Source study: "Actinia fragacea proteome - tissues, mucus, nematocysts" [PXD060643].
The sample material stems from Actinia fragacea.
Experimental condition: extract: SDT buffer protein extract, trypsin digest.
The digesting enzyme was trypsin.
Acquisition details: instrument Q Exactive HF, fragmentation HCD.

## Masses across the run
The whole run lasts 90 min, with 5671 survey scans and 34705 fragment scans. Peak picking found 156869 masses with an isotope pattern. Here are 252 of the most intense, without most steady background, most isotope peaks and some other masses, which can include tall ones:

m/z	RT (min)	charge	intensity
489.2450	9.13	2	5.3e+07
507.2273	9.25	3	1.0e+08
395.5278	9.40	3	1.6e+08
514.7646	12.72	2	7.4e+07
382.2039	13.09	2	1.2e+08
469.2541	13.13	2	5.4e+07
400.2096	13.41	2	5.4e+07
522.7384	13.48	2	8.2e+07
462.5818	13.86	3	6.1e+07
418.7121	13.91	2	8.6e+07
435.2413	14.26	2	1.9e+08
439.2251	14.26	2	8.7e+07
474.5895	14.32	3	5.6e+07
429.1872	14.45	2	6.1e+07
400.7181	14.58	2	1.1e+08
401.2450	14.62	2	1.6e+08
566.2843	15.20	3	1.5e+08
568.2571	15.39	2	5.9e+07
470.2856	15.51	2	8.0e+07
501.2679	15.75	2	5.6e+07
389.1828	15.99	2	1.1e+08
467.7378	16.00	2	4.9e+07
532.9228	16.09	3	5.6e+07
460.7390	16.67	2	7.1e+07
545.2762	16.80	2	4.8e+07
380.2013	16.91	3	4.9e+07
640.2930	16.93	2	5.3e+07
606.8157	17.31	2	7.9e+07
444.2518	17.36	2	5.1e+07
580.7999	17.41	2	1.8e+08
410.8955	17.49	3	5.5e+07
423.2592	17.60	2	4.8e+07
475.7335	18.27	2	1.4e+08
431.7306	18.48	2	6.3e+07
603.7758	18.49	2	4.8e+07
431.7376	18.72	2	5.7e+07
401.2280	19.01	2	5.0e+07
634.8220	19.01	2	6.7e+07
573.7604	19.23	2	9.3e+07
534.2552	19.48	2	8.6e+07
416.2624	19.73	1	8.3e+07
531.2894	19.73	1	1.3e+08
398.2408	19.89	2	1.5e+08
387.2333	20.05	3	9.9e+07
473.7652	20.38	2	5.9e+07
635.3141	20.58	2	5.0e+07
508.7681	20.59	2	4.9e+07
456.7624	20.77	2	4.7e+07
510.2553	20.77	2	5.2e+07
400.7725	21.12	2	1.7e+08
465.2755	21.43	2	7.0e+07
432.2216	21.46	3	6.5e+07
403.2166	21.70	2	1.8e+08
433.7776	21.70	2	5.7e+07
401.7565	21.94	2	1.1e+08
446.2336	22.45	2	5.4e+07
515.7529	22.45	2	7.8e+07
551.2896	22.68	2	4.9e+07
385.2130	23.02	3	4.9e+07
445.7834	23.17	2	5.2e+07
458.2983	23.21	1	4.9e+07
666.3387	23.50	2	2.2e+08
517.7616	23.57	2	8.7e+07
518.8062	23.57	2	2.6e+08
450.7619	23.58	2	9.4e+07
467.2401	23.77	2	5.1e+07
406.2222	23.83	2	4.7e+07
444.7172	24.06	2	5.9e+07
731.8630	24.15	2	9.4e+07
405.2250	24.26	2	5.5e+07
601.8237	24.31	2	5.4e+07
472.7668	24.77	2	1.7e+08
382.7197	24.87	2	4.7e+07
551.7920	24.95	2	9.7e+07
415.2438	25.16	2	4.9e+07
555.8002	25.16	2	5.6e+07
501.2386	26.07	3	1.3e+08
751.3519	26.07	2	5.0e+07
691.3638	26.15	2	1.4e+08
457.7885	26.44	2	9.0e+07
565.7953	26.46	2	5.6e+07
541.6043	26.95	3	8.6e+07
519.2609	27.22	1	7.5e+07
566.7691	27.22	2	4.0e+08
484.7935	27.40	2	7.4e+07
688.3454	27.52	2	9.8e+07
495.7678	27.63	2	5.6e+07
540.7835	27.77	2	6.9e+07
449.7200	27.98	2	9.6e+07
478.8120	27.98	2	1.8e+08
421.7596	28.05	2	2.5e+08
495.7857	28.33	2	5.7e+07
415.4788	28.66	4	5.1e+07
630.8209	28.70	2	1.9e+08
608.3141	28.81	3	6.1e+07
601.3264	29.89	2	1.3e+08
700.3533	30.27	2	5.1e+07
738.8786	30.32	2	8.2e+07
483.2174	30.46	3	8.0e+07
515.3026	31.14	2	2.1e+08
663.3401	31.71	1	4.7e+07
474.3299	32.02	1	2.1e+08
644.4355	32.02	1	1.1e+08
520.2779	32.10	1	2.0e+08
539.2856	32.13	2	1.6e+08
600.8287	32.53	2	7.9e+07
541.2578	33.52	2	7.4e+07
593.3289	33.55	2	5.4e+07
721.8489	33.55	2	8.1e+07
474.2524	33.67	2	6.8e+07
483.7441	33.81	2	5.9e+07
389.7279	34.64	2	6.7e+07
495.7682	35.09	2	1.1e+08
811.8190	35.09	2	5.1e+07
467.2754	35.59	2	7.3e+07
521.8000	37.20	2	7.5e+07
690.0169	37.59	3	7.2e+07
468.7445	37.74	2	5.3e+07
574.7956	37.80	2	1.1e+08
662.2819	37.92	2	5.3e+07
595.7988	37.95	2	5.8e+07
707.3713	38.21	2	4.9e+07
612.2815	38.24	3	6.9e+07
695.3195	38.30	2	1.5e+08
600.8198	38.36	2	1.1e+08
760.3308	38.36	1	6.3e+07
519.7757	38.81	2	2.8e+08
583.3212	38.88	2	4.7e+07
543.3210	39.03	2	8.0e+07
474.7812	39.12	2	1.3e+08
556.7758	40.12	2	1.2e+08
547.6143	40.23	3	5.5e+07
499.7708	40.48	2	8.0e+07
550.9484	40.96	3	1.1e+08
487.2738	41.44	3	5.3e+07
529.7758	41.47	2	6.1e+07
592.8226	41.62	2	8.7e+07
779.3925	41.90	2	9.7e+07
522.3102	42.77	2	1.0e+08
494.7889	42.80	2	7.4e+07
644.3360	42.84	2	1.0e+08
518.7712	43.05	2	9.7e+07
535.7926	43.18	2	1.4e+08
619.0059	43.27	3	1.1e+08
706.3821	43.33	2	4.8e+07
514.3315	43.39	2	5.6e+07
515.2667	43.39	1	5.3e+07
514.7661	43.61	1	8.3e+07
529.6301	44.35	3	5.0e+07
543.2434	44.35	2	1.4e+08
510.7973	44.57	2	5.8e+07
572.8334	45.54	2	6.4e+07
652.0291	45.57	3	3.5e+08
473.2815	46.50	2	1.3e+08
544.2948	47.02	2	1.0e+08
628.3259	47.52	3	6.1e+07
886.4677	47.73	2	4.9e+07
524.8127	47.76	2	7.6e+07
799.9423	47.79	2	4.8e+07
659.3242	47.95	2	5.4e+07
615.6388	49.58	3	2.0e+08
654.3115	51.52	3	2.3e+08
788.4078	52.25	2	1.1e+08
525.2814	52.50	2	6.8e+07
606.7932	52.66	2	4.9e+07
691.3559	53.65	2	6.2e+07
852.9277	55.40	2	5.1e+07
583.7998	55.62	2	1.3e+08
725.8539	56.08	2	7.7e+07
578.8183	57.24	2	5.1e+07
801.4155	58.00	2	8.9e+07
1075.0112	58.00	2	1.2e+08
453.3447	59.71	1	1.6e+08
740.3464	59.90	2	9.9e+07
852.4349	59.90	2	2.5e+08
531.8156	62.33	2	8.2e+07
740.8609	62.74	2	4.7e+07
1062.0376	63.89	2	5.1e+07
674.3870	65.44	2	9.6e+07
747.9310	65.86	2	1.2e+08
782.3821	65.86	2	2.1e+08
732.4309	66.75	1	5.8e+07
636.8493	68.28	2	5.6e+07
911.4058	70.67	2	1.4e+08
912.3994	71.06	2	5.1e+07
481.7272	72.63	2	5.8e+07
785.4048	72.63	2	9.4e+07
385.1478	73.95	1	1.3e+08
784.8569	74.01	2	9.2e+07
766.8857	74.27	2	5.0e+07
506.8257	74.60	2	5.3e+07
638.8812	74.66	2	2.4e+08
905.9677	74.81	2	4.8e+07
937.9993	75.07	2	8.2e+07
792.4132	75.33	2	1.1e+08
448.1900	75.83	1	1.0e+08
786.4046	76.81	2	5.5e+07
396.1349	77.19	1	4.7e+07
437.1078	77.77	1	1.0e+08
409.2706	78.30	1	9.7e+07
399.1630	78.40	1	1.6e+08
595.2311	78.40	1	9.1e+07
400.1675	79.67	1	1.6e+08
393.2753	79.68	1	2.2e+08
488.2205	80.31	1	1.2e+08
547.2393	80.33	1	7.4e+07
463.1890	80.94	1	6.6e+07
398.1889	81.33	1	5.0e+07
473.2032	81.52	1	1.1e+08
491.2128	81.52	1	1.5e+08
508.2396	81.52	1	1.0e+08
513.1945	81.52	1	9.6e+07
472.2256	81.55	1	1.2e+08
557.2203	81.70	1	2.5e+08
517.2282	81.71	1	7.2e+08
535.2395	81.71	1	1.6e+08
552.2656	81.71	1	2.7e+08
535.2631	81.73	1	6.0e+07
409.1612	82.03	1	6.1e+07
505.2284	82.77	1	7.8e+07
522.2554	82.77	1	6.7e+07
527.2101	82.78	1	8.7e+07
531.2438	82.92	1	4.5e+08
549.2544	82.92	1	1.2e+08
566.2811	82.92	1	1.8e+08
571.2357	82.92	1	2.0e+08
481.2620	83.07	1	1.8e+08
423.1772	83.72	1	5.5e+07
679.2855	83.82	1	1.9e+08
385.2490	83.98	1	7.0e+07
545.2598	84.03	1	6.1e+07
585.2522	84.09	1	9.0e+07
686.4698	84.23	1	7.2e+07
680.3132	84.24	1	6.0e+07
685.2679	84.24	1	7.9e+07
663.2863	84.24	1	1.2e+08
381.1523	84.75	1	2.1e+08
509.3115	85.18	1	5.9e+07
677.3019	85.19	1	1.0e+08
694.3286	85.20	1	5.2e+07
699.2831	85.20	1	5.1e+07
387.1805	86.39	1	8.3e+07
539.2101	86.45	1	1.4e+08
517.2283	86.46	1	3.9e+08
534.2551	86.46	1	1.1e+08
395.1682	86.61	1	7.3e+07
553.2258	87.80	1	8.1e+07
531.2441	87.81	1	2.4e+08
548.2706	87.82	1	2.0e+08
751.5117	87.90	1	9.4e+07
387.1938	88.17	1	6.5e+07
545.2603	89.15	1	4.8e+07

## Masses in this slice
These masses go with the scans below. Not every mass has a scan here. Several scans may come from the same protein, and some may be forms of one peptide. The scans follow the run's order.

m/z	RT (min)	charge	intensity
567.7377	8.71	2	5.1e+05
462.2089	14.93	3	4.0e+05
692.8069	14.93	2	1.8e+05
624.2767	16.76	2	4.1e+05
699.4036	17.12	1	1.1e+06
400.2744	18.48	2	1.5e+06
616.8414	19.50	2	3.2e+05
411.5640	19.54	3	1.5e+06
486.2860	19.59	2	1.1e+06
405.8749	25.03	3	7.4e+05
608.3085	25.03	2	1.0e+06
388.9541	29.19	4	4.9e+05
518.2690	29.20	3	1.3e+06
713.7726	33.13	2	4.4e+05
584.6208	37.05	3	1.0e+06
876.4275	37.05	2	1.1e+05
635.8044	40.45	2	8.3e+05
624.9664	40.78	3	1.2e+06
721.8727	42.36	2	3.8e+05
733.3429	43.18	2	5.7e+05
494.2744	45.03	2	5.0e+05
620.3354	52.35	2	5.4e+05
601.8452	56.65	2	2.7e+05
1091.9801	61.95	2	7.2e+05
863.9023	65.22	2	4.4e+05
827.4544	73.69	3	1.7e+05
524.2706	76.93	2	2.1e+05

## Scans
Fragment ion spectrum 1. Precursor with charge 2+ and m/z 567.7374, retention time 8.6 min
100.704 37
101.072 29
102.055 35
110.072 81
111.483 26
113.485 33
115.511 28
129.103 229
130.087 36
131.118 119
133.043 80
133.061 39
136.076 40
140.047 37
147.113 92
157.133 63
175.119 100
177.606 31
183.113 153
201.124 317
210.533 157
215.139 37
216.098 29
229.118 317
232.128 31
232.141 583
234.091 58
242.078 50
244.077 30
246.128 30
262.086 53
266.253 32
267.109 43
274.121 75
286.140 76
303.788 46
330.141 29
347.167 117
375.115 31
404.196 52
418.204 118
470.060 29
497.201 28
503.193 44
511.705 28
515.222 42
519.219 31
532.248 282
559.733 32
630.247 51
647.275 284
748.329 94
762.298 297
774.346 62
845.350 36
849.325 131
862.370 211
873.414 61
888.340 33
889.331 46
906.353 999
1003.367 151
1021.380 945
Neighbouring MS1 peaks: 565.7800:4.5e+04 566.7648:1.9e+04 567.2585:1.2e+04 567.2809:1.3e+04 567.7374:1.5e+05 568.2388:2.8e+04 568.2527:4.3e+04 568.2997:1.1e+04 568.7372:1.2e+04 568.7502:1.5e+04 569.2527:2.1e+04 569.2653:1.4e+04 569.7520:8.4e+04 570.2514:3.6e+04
Matched peaks:
175.119	y1
232.141	y2
347.167	y3
418.204	y4
532.248	y5
647.275	y6
762.298	y7
849.325	y8
906.353	y9
1021.380	y10
229.118	b2
286.140	b3
330.141	y3-NH3
515.222	y5-NH3
630.247	y6-NH3
888.340	y9-H2O
889.331	y9-NH3
1003.367	y10-H2O
201.124	a2
375.115	internal DGSD
Likeliest peptide: IDGSDDNADGR
P(correct): 99%

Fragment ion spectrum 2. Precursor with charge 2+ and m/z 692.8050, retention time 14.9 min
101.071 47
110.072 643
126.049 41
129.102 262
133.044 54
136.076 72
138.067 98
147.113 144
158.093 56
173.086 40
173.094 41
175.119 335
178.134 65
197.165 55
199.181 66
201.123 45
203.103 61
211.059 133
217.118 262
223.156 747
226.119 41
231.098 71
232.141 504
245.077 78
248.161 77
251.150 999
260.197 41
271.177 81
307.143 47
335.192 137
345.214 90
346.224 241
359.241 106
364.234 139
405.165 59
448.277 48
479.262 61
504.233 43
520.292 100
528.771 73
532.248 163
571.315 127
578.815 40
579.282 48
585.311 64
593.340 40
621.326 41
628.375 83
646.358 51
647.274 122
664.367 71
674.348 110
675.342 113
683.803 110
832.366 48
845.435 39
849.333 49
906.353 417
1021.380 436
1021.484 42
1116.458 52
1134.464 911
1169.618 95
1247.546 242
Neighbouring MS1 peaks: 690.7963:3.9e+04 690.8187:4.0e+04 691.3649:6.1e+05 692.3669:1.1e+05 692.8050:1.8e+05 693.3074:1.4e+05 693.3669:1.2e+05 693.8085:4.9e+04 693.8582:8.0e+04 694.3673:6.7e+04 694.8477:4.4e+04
Against scan 1, the neutral mass is about 250.14 Da heavier. The peaks in common include scan 1's y1, y2, y5, y6, y8, y9 and y10. Moved by the same mass: scan 1's b2 to 479.262 (b4 here).
Matched peaks:
175.119	y1
232.141	y2
532.248	y5
647.274	y6
849.333	y8
906.353	y9
1021.380	y10
1134.464	y11
1247.546	y12
251.150	b2
364.234	b3
479.262	b4
158.093	y1-NH3
1116.458	y11-H2O
346.224	b3-H2O
223.156	a2
683.803	parent-H2O++
110.072	imm(H)
Likeliest peptide: HLIDGSDDNADGR
P(correct): 90%

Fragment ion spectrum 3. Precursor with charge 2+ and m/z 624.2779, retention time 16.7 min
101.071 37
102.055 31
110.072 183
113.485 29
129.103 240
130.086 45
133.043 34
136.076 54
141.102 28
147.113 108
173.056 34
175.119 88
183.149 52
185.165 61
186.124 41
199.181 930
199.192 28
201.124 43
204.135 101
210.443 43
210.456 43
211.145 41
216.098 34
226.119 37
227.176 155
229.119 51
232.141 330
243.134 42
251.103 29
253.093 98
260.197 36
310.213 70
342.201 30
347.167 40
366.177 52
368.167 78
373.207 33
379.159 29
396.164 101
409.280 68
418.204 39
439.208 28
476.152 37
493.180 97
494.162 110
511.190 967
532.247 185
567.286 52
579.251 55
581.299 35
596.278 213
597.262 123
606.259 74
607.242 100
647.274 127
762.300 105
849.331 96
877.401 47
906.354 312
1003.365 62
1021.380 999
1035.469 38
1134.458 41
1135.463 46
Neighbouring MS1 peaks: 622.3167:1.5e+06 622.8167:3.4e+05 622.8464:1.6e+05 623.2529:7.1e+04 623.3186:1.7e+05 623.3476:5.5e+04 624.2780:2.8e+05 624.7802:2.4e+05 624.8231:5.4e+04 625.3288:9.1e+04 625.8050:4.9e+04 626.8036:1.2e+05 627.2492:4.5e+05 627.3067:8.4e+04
Relative to scan 1, this peptide measures about 113.08 Da heavier. The peaks in common include that scan's y3, y4, y5, y6, y7, y8, y9 and y10. Moved by the same mass: scan 1's b2 to 342.201 (b3 here).
Matched peaks:
175.119	y1
232.141	y2
347.167	y3
418.204	y4
532.247	y5
647.274	y6
762.300	y7
849.331	y8
906.354	y9
1021.380	y10
511.190	y10++
1134.458	y11
227.176	b2
342.201	b3
1003.365	y10-H2O
199.181	a2
173.056	internal DG
201.124	internal ID-CO
229.119	internal ID
1135.463	y11 M+1
Likeliest peptide: LIDGSDDNADGR
P(correct): 99%

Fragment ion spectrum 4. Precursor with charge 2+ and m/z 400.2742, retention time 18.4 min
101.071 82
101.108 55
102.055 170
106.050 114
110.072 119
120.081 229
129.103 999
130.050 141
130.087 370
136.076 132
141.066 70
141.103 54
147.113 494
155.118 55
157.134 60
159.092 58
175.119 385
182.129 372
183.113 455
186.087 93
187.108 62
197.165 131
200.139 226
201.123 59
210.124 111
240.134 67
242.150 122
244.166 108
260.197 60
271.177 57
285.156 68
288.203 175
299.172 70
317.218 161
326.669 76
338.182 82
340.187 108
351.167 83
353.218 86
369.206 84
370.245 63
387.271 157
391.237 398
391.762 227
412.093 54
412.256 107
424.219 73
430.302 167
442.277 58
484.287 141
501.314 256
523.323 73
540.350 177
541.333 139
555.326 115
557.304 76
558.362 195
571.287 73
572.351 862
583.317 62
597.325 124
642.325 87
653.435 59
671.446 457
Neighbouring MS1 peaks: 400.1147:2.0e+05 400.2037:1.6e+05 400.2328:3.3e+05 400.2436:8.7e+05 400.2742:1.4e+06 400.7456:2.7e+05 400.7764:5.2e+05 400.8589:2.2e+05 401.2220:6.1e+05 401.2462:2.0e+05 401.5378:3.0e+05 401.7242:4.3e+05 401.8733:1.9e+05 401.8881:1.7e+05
Matched peaks:
147.113	y1
260.197	y2
317.218	y3
430.302	y4
558.362	y5
671.446	y6
370.245	b3
540.350	b5
653.435	b6
129.103	y1-H2O
130.087	y1-NH3
541.333	y5-NH3
353.218	b3-NH3
523.323	b5-NH3
101.108	a1
391.762	parent-NH3++
299.172	internal QIG
412.256	internal LQIG
101.071	imm(Q)
Likeliest peptide: KLQIGIK
P(correct): 99%

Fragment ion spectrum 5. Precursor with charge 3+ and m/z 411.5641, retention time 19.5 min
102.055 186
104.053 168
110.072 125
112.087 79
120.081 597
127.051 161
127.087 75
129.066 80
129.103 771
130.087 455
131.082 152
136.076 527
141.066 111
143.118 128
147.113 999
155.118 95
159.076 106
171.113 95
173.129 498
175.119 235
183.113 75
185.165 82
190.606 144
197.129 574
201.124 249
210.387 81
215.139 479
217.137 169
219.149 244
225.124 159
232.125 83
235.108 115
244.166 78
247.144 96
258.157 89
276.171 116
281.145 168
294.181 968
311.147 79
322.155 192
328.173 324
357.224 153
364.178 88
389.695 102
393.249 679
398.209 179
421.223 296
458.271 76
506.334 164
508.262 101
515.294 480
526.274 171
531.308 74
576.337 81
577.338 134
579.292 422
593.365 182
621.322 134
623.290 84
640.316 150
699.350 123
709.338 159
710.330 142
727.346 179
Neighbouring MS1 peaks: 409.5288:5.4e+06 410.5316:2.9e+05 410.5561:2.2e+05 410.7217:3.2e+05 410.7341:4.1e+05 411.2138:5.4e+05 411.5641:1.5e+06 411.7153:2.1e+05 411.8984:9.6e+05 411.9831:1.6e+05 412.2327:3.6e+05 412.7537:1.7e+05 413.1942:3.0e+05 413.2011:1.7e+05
Matched peaks:
147.113	y1
294.181	y2
393.249	y3
197.129	y3++
506.334	y4
593.365	y5
531.308	y9++
328.173	b3
526.274	b5
640.316	b6
727.346	b7
364.178	b7++
129.103	y1-H2O
130.087	y1-NH3
276.171	y2-H2O
576.337	y5-NH3
311.147	b3-NH3
508.262	b5-H2O
623.290	b6-NH3
709.338	b7-H2O
699.350	a7
173.129	internal SI-CO
183.113	internal SI-H2O
201.124	internal SI
219.149	internal VF-CO
247.144	internal VF
112.087	imm(R-NH3)
120.081	imm(F)
Likeliest peptide: GNRPTNSIVFK
P(correct): 99%

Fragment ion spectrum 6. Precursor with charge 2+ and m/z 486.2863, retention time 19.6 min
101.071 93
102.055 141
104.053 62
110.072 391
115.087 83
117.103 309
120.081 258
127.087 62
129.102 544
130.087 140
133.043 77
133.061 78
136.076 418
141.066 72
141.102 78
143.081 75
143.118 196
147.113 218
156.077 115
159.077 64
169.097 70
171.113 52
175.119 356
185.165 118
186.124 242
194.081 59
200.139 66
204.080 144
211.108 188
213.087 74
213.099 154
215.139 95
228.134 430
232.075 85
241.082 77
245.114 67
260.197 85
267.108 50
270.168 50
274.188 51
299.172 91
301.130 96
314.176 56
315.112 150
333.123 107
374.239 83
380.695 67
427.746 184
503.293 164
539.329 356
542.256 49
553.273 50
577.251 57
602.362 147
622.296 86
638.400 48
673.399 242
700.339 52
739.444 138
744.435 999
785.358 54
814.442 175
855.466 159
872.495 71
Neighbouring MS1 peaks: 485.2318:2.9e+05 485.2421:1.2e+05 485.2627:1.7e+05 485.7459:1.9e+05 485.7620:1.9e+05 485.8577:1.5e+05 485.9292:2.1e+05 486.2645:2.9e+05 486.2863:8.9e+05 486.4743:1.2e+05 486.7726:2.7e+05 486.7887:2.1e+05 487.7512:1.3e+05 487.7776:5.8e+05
Matched peaks:
175.119	y1
503.293	y4
602.362	y5
673.399	y6
744.435	y7
872.495	y8
228.134	b2
299.172	b3
855.466	y8-NH3
427.746	y8-H2O++
211.108	b2-NH3
200.139	a2
101.071	imm(Q)
Likeliest peptide: VQAAVNTLR
P(correct): 99%

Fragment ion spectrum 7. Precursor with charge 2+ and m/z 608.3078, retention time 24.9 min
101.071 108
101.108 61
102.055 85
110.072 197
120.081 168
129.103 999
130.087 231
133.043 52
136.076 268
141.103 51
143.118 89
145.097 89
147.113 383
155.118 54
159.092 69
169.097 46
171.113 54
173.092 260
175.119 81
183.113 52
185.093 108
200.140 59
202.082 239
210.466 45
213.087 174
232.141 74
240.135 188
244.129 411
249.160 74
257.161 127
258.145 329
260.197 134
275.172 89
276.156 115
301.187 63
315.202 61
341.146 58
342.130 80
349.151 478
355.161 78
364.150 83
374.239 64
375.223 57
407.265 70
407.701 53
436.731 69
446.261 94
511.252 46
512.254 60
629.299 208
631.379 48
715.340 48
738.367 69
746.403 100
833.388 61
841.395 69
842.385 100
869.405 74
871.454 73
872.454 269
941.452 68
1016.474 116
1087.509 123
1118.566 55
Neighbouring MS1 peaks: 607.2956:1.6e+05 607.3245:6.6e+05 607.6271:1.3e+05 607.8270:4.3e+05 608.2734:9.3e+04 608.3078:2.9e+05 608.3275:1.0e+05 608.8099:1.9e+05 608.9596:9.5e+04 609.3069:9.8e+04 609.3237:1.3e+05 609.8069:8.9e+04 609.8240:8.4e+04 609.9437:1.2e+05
Matched peaks:
147.113	y1
276.156	y2
375.223	y3
446.261	y4
738.367	y6
869.405	y7
1016.474	y8
1087.509	y9
200.140	b2
841.395	b7
129.103	y1-H2O
130.087	y1-NH3
258.145	y2-H2O
183.113	b2-NH3
101.108	a1
364.150	internal YEA
102.055	imm(E)
120.081	imm(F)
136.076	imm(Y)
Likeliest peptide: KAFMYEAVEK
P(correct): 99%

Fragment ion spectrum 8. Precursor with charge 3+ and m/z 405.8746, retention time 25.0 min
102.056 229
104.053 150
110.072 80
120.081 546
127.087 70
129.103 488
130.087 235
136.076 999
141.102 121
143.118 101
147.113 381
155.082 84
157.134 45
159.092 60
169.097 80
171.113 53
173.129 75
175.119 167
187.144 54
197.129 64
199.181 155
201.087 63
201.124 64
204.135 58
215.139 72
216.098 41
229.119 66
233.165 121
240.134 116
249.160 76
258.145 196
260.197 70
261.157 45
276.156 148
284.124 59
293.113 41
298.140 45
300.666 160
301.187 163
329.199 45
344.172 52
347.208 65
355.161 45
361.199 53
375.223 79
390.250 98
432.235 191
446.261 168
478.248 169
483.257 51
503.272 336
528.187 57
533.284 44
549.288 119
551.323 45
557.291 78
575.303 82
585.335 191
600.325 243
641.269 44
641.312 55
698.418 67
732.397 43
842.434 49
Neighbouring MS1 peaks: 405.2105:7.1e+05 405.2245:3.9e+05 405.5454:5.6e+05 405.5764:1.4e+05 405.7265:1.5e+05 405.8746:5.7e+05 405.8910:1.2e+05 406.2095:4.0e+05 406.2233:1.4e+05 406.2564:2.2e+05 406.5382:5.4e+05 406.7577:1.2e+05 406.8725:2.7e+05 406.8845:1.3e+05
The same neutral mass as scan 7, at another charge and at about the same time. Recurring here: that scan's y1, y2, y3 and y4.
Matched peaks:
147.113	y1
276.156	y2
375.223	y3
446.261	y4
575.303	y5
347.208	b3
478.248	b4
641.312	b5
129.103	y1-H2O
130.087	y1-NH3
258.145	y2-H2O
557.291	y5-H2O
329.199	b3-H2O
143.118	internal AV-CO
171.113	internal AV
201.087	internal EA
201.124	internal VE-CO
229.119	internal VE
293.113	internal YE
102.056	imm(E)
104.053	imm(M)
120.081	imm(F)
136.076	imm(Y)
Likeliest peptide: KAFMYEAVEK
P(correct): 99%

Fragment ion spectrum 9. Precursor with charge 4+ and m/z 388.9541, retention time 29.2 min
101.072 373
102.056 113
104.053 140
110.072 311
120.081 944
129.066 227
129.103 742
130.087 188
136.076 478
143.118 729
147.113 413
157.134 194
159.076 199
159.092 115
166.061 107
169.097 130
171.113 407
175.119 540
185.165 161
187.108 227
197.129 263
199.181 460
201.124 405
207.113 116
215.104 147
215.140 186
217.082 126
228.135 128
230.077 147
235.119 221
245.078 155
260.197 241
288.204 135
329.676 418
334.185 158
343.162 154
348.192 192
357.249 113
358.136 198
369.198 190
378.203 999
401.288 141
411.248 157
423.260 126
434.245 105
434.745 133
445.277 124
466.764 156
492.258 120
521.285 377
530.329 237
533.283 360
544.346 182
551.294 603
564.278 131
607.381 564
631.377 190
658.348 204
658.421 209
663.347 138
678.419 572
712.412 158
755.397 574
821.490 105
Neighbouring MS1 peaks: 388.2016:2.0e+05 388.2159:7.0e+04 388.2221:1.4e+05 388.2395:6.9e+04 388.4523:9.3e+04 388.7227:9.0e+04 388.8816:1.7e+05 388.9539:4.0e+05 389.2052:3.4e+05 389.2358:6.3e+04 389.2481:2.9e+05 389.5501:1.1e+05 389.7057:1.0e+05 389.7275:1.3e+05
Matched peaks:
175.119	y1
521.285	y4
658.348	y5
329.676	y5++
755.397	y6
378.203	y6++
434.745	y7++
492.258	y8++
129.066	b2
228.135	b3
343.162	b4
369.198	y6-H2O++
101.072	a2
230.077	internal DGG
104.053	imm(M)
110.072	imm(H)
Likeliest peptide: GAVDGGLDIPHSMKR
P(correct): 99%

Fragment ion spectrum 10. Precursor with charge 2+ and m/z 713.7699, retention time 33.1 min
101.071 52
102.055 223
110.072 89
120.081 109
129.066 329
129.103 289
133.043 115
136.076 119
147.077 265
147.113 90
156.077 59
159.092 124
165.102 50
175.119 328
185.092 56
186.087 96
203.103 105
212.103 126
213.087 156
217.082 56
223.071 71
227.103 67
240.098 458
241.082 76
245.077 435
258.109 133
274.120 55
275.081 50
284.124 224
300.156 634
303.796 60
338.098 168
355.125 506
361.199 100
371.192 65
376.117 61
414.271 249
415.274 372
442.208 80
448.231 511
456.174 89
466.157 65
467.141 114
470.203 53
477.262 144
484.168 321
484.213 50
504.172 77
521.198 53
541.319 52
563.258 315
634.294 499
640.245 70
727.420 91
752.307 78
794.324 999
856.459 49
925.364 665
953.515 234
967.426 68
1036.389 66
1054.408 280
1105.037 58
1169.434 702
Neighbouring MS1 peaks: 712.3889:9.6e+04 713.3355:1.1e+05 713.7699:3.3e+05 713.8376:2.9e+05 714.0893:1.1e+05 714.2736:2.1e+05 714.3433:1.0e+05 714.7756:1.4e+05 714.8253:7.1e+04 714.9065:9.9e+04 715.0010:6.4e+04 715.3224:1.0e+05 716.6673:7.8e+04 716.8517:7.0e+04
Matched peaks:
175.119	y1
361.199	y2
448.231	y3
563.258	y4
634.294	y5
794.324	y6
925.364	y7
1054.408	y8
1169.434	y9
258.109	b2
1036.389	y8-H2O
640.245	y10-H2O++
240.098	b2-H2O
241.082	b2-NH3
355.125	b3-H2O
484.168	b4-H2O
102.055	a1
217.082	internal DE-CO
245.077	internal DE
274.120	internal SW
376.117	internal DEM
101.071	imm(Q)
133.043	imm(C(cam))
159.092	imm(W)
Likeliest peptide: EQDEMC(+57.02)ADSWR
P(correct): 90%

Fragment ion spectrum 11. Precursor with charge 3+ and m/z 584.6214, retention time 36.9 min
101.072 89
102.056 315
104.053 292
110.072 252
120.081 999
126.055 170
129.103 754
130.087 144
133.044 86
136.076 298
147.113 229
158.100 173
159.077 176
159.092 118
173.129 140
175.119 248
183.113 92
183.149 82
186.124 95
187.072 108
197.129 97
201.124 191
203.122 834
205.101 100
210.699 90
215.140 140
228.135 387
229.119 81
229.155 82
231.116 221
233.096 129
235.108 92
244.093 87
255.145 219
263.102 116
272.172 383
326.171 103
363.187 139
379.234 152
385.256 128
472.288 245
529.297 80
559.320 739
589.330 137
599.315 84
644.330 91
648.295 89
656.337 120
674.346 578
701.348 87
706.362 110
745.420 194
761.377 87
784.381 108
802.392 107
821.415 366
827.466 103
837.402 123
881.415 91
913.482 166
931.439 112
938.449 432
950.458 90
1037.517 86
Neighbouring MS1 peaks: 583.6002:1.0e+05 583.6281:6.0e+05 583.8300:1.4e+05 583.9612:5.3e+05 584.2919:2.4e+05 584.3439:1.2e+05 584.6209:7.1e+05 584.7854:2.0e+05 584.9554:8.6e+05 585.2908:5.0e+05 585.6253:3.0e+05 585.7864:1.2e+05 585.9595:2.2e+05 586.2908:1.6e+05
Matched peaks:
175.119	y1
272.172	y2
385.256	y3
472.288	y4
559.320	y5
674.346	y6
821.415	y7
950.458	y8
159.077	b2
529.297	b5
644.330	b6
701.348	b7
802.392	b8
931.439	b9
255.145	y2-NH3
228.135	y4-NH3++
656.337	y6-H2O
784.381	b8-H2O
173.129	internal SI-CO
183.113	internal SI-H2O
186.124	internal GK
201.124	internal SI
235.108	internal FD-CO
263.102	internal FD
102.056	imm(E)
120.081	imm(F)
Likeliest peptide: TGKLEDGTEFDSSIPR
P(correct): 99%

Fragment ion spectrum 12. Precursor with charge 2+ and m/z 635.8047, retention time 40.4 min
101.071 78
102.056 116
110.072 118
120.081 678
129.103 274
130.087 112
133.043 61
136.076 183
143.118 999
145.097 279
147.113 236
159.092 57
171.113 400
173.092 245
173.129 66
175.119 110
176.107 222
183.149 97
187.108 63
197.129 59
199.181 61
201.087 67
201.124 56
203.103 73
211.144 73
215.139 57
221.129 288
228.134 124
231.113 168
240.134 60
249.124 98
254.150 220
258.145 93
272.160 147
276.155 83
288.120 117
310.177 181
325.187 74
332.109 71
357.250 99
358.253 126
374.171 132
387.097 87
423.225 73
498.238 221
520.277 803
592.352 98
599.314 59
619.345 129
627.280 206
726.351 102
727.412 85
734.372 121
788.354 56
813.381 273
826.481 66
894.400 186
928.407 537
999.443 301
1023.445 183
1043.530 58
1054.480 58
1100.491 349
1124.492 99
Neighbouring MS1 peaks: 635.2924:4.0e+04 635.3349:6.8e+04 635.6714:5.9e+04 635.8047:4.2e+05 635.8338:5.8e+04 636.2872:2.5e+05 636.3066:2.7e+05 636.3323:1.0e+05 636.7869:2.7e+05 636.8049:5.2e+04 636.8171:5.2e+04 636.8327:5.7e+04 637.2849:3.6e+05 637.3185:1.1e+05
Matched peaks:
147.113	y1
310.177	y2
498.238	y4
627.280	y5
726.351	y6
813.381	y7
928.407	y8
999.443	y9
1100.491	y10
171.113	b2
272.160	b3
1124.492	b11
129.103	y1-H2O
130.087	y1-NH3
254.150	b3-H2O
325.187	b4-H2O
143.118	a2
145.097	internal TA-CO
173.092	internal TA
187.108	internal SV
197.129	internal IT-H2O
215.139	internal IT
288.120	internal TAD
102.056	imm(E)
136.076	imm(Y)
Likeliest peptide: GITADSVEGMYK
P(correct): 99%

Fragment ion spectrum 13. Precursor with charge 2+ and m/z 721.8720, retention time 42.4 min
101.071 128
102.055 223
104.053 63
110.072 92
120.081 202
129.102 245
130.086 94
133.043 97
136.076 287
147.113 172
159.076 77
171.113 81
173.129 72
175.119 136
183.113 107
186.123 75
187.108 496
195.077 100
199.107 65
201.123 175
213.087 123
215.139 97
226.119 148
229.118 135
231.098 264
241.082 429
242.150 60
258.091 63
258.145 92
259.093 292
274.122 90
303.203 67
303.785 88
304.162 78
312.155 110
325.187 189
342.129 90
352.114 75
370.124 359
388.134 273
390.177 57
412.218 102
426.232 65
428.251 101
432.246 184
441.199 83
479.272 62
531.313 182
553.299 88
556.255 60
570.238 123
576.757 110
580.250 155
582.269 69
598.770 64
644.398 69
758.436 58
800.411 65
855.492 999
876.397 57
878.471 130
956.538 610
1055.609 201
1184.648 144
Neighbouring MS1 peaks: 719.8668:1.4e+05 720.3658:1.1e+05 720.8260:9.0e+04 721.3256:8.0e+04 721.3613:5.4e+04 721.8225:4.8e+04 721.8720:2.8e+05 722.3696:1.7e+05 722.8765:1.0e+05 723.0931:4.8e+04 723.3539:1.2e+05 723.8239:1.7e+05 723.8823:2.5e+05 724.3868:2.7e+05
Matched peaks:
147.113	y1
303.203	y3
432.246	y4
531.313	y5
644.398	y6
758.436	y7
855.492	y8
428.251	y8++
956.538	y9
1184.648	y11
259.093	b2
129.102	y1-H2O
130.086	y1-NH3
241.082	b2-H2O
570.238	b5-H2O
102.055	a1
231.098	a2
171.113	internal TP-CO
199.107	internal TP
201.123	internal DL-CO
215.139	internal LT
229.118	internal DL
325.187	internal PNL
426.232	internal LTPN
553.299	internal PNLVE
Likeliest peptide: EEDLTPNLVEGVK
P(correct): 99%

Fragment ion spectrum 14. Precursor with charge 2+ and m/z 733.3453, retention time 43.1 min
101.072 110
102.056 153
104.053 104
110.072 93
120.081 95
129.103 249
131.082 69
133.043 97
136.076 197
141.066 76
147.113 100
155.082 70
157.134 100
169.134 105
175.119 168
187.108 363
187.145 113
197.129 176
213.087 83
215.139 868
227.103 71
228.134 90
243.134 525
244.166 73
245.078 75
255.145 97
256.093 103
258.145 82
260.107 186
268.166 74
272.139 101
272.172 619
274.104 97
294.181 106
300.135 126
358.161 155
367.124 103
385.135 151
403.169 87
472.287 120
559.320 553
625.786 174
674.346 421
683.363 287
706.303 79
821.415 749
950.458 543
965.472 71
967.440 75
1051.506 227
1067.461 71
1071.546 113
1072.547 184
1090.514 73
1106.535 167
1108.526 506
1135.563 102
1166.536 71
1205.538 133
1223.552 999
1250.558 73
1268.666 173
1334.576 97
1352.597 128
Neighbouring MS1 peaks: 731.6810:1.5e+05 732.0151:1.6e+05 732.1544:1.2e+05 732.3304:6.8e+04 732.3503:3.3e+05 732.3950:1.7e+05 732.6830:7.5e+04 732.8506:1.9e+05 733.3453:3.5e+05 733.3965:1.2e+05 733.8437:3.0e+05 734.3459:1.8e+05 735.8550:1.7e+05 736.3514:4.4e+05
Against scan 11, this peptide measures about 286.17 Da lighter. Shared peaks include that scan's y1, y2, y4, y5, y6, y7 and y8. Shifted by that mass: that scan's b5 to 243.134 (b2 here), b6 to 358.161 (b3 here).
Matched peaks:
175.119	y1
272.172	y2
472.287	y4
559.320	y5
674.346	y6
821.415	y7
950.458	y8
1051.506	y9
1108.526	y10
1223.552	y11
1352.597	y12
243.134	b2
358.161	b3
255.145	y2-NH3
1090.514	y10-H2O
1205.538	y11-H2O
1334.576	y12-H2O
215.139	a2
245.078	internal ED
256.093	internal DGT-H2O
274.104	internal DGT
102.056	imm(E)
120.081	imm(F)
Likeliest peptide: LEDGTEFDSSIPR
P(correct): 99%

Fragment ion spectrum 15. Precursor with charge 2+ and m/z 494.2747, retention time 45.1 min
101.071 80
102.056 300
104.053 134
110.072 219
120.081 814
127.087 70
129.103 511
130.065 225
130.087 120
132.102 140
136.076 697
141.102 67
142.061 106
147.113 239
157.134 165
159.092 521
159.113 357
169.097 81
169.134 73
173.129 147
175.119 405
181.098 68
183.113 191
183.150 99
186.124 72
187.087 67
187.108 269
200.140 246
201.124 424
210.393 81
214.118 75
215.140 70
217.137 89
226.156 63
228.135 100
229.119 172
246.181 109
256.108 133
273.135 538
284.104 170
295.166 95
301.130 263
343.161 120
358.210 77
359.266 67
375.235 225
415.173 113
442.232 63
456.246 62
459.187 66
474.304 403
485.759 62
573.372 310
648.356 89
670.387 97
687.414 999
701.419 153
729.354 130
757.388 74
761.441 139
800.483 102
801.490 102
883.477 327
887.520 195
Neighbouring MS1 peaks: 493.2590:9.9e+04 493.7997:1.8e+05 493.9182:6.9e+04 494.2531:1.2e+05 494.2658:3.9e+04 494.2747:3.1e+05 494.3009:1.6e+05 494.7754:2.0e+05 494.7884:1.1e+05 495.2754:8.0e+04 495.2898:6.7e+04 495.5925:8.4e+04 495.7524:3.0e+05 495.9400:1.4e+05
Matched peaks:
175.119	y1
375.235	y3
474.304	y4
573.372	y5
687.414	y6
301.130	b2
415.173	b3
358.210	y3-NH3
670.387	y6-NH3
284.104	b2-NH3
273.135	a2
485.759	parent-NH3++
159.092	imm(W)
Likeliest peptide: NWNVVSLR
P(correct): 98%

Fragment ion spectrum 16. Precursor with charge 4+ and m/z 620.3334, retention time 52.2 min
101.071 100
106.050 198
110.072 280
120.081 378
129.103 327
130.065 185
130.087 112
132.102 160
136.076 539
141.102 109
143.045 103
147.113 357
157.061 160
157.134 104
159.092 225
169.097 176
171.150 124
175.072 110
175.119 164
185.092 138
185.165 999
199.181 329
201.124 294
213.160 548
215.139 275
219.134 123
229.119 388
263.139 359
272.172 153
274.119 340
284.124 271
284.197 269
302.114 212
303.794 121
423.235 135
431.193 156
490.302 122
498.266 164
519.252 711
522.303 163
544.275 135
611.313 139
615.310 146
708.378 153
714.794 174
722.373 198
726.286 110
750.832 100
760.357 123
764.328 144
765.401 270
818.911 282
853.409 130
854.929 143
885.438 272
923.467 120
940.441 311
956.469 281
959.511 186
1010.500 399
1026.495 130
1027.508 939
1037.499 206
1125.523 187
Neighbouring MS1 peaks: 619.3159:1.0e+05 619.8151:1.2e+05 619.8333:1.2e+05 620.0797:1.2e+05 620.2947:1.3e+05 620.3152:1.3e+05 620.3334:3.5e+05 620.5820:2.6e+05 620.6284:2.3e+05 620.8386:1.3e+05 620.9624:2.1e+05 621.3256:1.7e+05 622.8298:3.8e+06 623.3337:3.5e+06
Matched peaks:
147.113	y1
959.511	y9
818.911	y15++
129.103	y1-H2O
130.087	y1-NH3
199.181	a2
110.072	imm(H)
120.081	imm(F)
Likeliest peptide: LIPADFLAPVETHNPVGEGVHHK picked at isotope +1
P(correct): 50%
Alternatives: something else - 50%

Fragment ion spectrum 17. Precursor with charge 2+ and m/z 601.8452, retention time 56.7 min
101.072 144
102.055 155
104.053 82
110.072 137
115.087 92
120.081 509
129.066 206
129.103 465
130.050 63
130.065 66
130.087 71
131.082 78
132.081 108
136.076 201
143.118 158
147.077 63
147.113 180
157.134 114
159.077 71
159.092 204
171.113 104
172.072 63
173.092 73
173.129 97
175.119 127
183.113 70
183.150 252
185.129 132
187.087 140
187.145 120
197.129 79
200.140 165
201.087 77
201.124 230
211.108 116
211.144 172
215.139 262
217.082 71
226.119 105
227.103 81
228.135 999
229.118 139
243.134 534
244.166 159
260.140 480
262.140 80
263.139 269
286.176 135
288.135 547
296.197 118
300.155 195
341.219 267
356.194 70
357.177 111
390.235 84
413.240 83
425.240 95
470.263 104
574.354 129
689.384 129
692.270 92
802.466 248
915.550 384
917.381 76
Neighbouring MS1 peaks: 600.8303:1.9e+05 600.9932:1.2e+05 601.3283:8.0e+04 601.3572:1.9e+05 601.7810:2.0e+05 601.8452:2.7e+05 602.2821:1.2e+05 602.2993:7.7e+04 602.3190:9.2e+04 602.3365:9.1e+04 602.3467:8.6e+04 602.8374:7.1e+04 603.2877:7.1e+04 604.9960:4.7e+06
Matched peaks:
147.113	y1
262.140	y2
390.235	y3
574.354	y5
689.384	y6
802.466	y7
915.550	y8
288.135	b2
129.103	y1-H2O
130.087	y1-NH3
260.140	a2
300.155	internal LDA
413.240	internal LLDA
159.092	imm(W)
Likeliest peptide: TWLLDALKDK
P(correct): 99%

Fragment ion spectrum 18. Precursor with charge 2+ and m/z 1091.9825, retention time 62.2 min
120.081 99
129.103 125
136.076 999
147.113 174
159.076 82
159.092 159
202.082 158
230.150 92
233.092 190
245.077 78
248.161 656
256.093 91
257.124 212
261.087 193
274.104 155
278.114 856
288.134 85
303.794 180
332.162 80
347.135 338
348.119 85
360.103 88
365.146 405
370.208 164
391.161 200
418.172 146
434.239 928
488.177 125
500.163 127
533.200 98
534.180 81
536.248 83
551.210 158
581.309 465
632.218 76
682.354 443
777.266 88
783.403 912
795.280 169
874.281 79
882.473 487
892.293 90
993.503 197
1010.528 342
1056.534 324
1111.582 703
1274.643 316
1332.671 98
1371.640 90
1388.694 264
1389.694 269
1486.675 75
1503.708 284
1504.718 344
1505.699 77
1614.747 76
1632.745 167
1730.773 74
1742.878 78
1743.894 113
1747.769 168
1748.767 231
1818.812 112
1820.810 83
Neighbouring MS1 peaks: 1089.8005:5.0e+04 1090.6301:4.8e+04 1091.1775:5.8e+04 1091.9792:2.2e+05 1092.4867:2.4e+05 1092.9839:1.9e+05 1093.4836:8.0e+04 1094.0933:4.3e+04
Matched peaks: no ion series assigned
Likeliest peptide: no peptide assigned

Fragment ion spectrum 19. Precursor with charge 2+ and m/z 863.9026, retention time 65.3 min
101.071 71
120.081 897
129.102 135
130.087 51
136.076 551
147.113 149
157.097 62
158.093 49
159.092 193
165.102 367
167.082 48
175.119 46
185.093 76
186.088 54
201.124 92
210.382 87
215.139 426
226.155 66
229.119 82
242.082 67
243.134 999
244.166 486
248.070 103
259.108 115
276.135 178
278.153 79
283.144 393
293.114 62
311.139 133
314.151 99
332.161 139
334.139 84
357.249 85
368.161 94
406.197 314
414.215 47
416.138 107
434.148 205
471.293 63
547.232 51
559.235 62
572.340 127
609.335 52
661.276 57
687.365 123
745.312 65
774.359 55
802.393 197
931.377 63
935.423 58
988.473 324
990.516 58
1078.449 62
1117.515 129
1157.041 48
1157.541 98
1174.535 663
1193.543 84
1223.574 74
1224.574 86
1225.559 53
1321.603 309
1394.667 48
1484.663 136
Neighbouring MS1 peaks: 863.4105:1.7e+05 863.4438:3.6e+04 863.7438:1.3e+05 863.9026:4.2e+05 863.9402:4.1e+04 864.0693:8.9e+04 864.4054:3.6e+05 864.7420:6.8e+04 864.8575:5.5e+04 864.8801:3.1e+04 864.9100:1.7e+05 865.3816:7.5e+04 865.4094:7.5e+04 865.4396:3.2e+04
Matched peaks:
147.113	y1
244.166	y2
357.249	y3
471.293	y4
572.340	y5
687.365	y6
802.393	y7
988.473	y8
1117.515	y9
1174.535	y10
1321.603	y11
1484.663	y12
243.134	b2
406.197	b3
129.102	y1-H2O
130.087	y1-NH3
226.155	y2-H2O
215.139	a2
283.144	internal YF-CO
293.114	internal EY
311.139	internal YF
334.139	internal FGE
368.161	internal YFG
120.081	imm(F)
136.076	imm(Y)
159.092	imm(W)
Likeliest peptide: LEYFGEWDDTNLPK
P(correct): 99%

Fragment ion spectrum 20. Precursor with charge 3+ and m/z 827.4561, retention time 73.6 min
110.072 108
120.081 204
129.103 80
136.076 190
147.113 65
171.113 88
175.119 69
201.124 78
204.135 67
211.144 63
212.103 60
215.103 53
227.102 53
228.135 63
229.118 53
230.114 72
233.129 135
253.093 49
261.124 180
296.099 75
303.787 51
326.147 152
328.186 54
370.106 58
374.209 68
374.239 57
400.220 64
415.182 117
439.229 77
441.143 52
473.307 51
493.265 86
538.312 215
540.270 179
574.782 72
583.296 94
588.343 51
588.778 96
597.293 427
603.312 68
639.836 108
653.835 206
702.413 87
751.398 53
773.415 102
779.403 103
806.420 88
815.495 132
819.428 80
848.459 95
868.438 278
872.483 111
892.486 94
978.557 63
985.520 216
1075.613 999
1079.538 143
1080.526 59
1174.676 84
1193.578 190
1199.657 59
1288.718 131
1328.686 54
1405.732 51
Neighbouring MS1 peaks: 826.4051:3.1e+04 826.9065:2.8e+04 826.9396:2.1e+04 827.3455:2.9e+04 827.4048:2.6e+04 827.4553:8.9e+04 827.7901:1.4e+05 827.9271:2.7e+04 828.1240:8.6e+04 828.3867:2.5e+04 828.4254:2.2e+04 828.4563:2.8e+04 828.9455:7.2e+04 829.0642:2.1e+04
Matched peaks:
147.113	y1
204.135	y2
374.239	y4
473.307	y5
702.413	y7
815.495	y8
978.557	y9
1075.613	y10
538.312	y10++
1174.676	y11
171.113	b2
415.182	b4
868.438	b8
1079.538	b10
540.270	b10++
1193.578	b11
597.293	b11++
653.835	b12++
1405.732	b13
129.103	y1-H2O
588.778	b11-NH3++
201.124	internal DI-CO
211.144	internal IP
212.103	internal PN
228.135	internal NL
229.118	internal DI
230.114	internal TQ
233.129	internal PY-CO
261.124	internal PY
326.147	internal PNN
374.209	internal PYI
400.220	internal TQVA
439.229	internal IPNN
603.312	internal PYITQ
136.076	imm(Y)
Likeliest peptide: IGEDPKDIPNNLVPYITQVAVGK
P(correct): 99%

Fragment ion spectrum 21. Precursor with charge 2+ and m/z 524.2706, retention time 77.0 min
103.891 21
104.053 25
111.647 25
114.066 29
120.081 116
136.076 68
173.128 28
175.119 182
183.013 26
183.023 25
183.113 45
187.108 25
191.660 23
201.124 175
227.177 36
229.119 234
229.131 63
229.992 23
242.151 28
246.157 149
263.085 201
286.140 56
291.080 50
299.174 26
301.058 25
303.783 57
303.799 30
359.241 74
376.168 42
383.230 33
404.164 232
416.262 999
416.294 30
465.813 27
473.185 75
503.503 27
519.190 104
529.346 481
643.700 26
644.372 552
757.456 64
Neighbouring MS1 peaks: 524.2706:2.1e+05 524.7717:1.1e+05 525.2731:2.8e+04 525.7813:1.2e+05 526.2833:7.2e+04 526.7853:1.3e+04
Matched peaks:
175.119	y1
246.157	y2
359.241	y3
416.262	y4
529.346	y5
644.372	y6
757.456	y7
291.080	b2
404.164	b3
519.190	b4
229.131	y2-NH3
263.085	a2
376.168	a3
201.124	internal LD-CO
229.119	internal LD
242.151	internal GLA
286.140	internal DIG
120.081	imm(F)
Likeliest peptide: C(+39.99)FLDIGLAR
P(correct): 75%
Alternatives: something else - 25%

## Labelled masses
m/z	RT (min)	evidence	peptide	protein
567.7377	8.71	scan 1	IDGSDDNADGR	Reticulocalbin-3 (A0A6P8HSW0)
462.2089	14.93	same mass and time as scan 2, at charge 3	HLIDGSDDNADGR	Reticulocalbin-3 (A0A6P8HSW0)
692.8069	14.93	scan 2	HLIDGSDDNADGR	Reticulocalbin-3 (A0A6P8HSW0)
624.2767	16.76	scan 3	LIDGSDDNADGR	Reticulocalbin-3 (A0A6P8HSW0)
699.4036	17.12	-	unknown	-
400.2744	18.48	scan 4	KLQIGIK	peptidylprolyl isomerase (A0A6P8HEJ7)
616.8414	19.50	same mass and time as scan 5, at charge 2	GNRPTNSIVFK	Glucose-6-phosphate isomerase (A0A6P8HIW4)
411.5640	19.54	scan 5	GNRPTNSIVFK	Glucose-6-phosphate isomerase (A0A6P8HIW4)
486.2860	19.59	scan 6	VQAAVNTLR	Ubiquitin-like modifier-activating enzyme 5 (A0A6P8I8J4)
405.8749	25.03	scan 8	KAFMYEAVEK	Reticulocalbin-3 (A0A6P8HSW0)
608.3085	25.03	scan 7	KAFMYEAVEK	Reticulocalbin-3 (A0A6P8HSW0)
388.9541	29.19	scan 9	GAVDGGLDIPHSMKR	Large ribosomal subunit protein uL18 (A0A6P8IBE7)
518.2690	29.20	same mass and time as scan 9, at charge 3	GAVDGGLDIPHSMKR	Large ribosomal subunit protein uL18 (A0A6P8IBE7)
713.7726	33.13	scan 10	EQDEMC(+57.02)ADSWR	UDP-glucose 4-epimerase (A0A6P8H534)
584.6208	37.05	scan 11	TGKLEDGTEFDSSIPR	peptidylprolyl isomerase (A0A6P8HEJ7)
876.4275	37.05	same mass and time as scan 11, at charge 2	TGKLEDGTEFDSSIPR	peptidylprolyl isomerase (A0A6P8HEJ7)
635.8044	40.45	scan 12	GITADSVEGMYK	a variant or close relative of Large ribosomal subunit protein uL18 (A0A6P8IBE7)
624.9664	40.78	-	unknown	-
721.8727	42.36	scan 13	EEDLTPNLVEGVK	Ubiquitin-like modifier-activating enzyme 5 (A0A6P8I8J4)
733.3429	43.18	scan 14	LEDGTEFDSSIPR	peptidylprolyl isomerase (A0A6P8HEJ7)
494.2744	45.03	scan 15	NWNVVSLR	UDP-glucose 4-epimerase (A0A6P8H534)
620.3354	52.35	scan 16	LIPADFLAPVETHNPVGEGVHHK picked at isotope +1 (uncertain)	Glucose-6-phosphate isomerase (A0A6P8HIW4), if the peptide is right
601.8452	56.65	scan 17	TWLLDALKDK	Glucose-6-phosphate isomerase (A0A6P8HIW4)
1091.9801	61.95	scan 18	unknown	-
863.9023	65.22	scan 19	LEYFGEWDDTNLPK	Reticulocalbin-3 (A0A6P8HSW0)
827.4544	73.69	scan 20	IGEDPKDIPNNLVPYITQVAVGK	UDP-glucose 4-epimerase (A0A6P8H534)
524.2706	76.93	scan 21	C(+39.99)FLDIGLAR (uncertain)	Large ribosomal subunit protein uL18 (A0A6P8IBE7), if the peptide is right

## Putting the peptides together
- Scans 1, 2, 3, 7, 8 and 19: 5 peptides of Reticulocalbin-3 (LOC116294963, A0A6P8HSW0, Actinia tenebrosa). These scans cover residues 105-114, 134-147 and 270-282 of its 315 residues.
- Scans 4, 11 and 14: 3 peptides of peptidylprolyl isomerase (LOC116288405, A0A6P8HEJ7, Actinia tenebrosa). These scans cover residues 30-36 and 57-72 of its 144 residues.
- Scans 5 and 17: 2 peptides of Glucose-6-phosphate isomerase (LOC116289815, A0A6P8HIW4, Actinia tenebrosa). These scans cover residues 239-248 and 482-492 of its 565 residues. Scan 16 may belong here too.
- Scans 6 and 13: 2 peptides of Ubiquitin-like modifier-activating enzyme 5 (LOC116299809, A0A6P8I8J4, Actinia tenebrosa). These scans cover residues 121-129 and 349-361 of its 402 residues.
- Scans 9 and 12: 2 peptides of Large ribosomal subunit protein uL18 (LOC116297925, A0A6P8IBE7, Actinia tenebrosa) or of its close relatives. Scan 21 may belong here too.
- Scans 10, 15 and 20: 3 peptides of UDP-glucose 4-epimerase (LOC116288782, A0A6P8H534, Actinia tenebrosa). These scans cover residues 177-184, 197-219 and 325-335 of its 345 residues.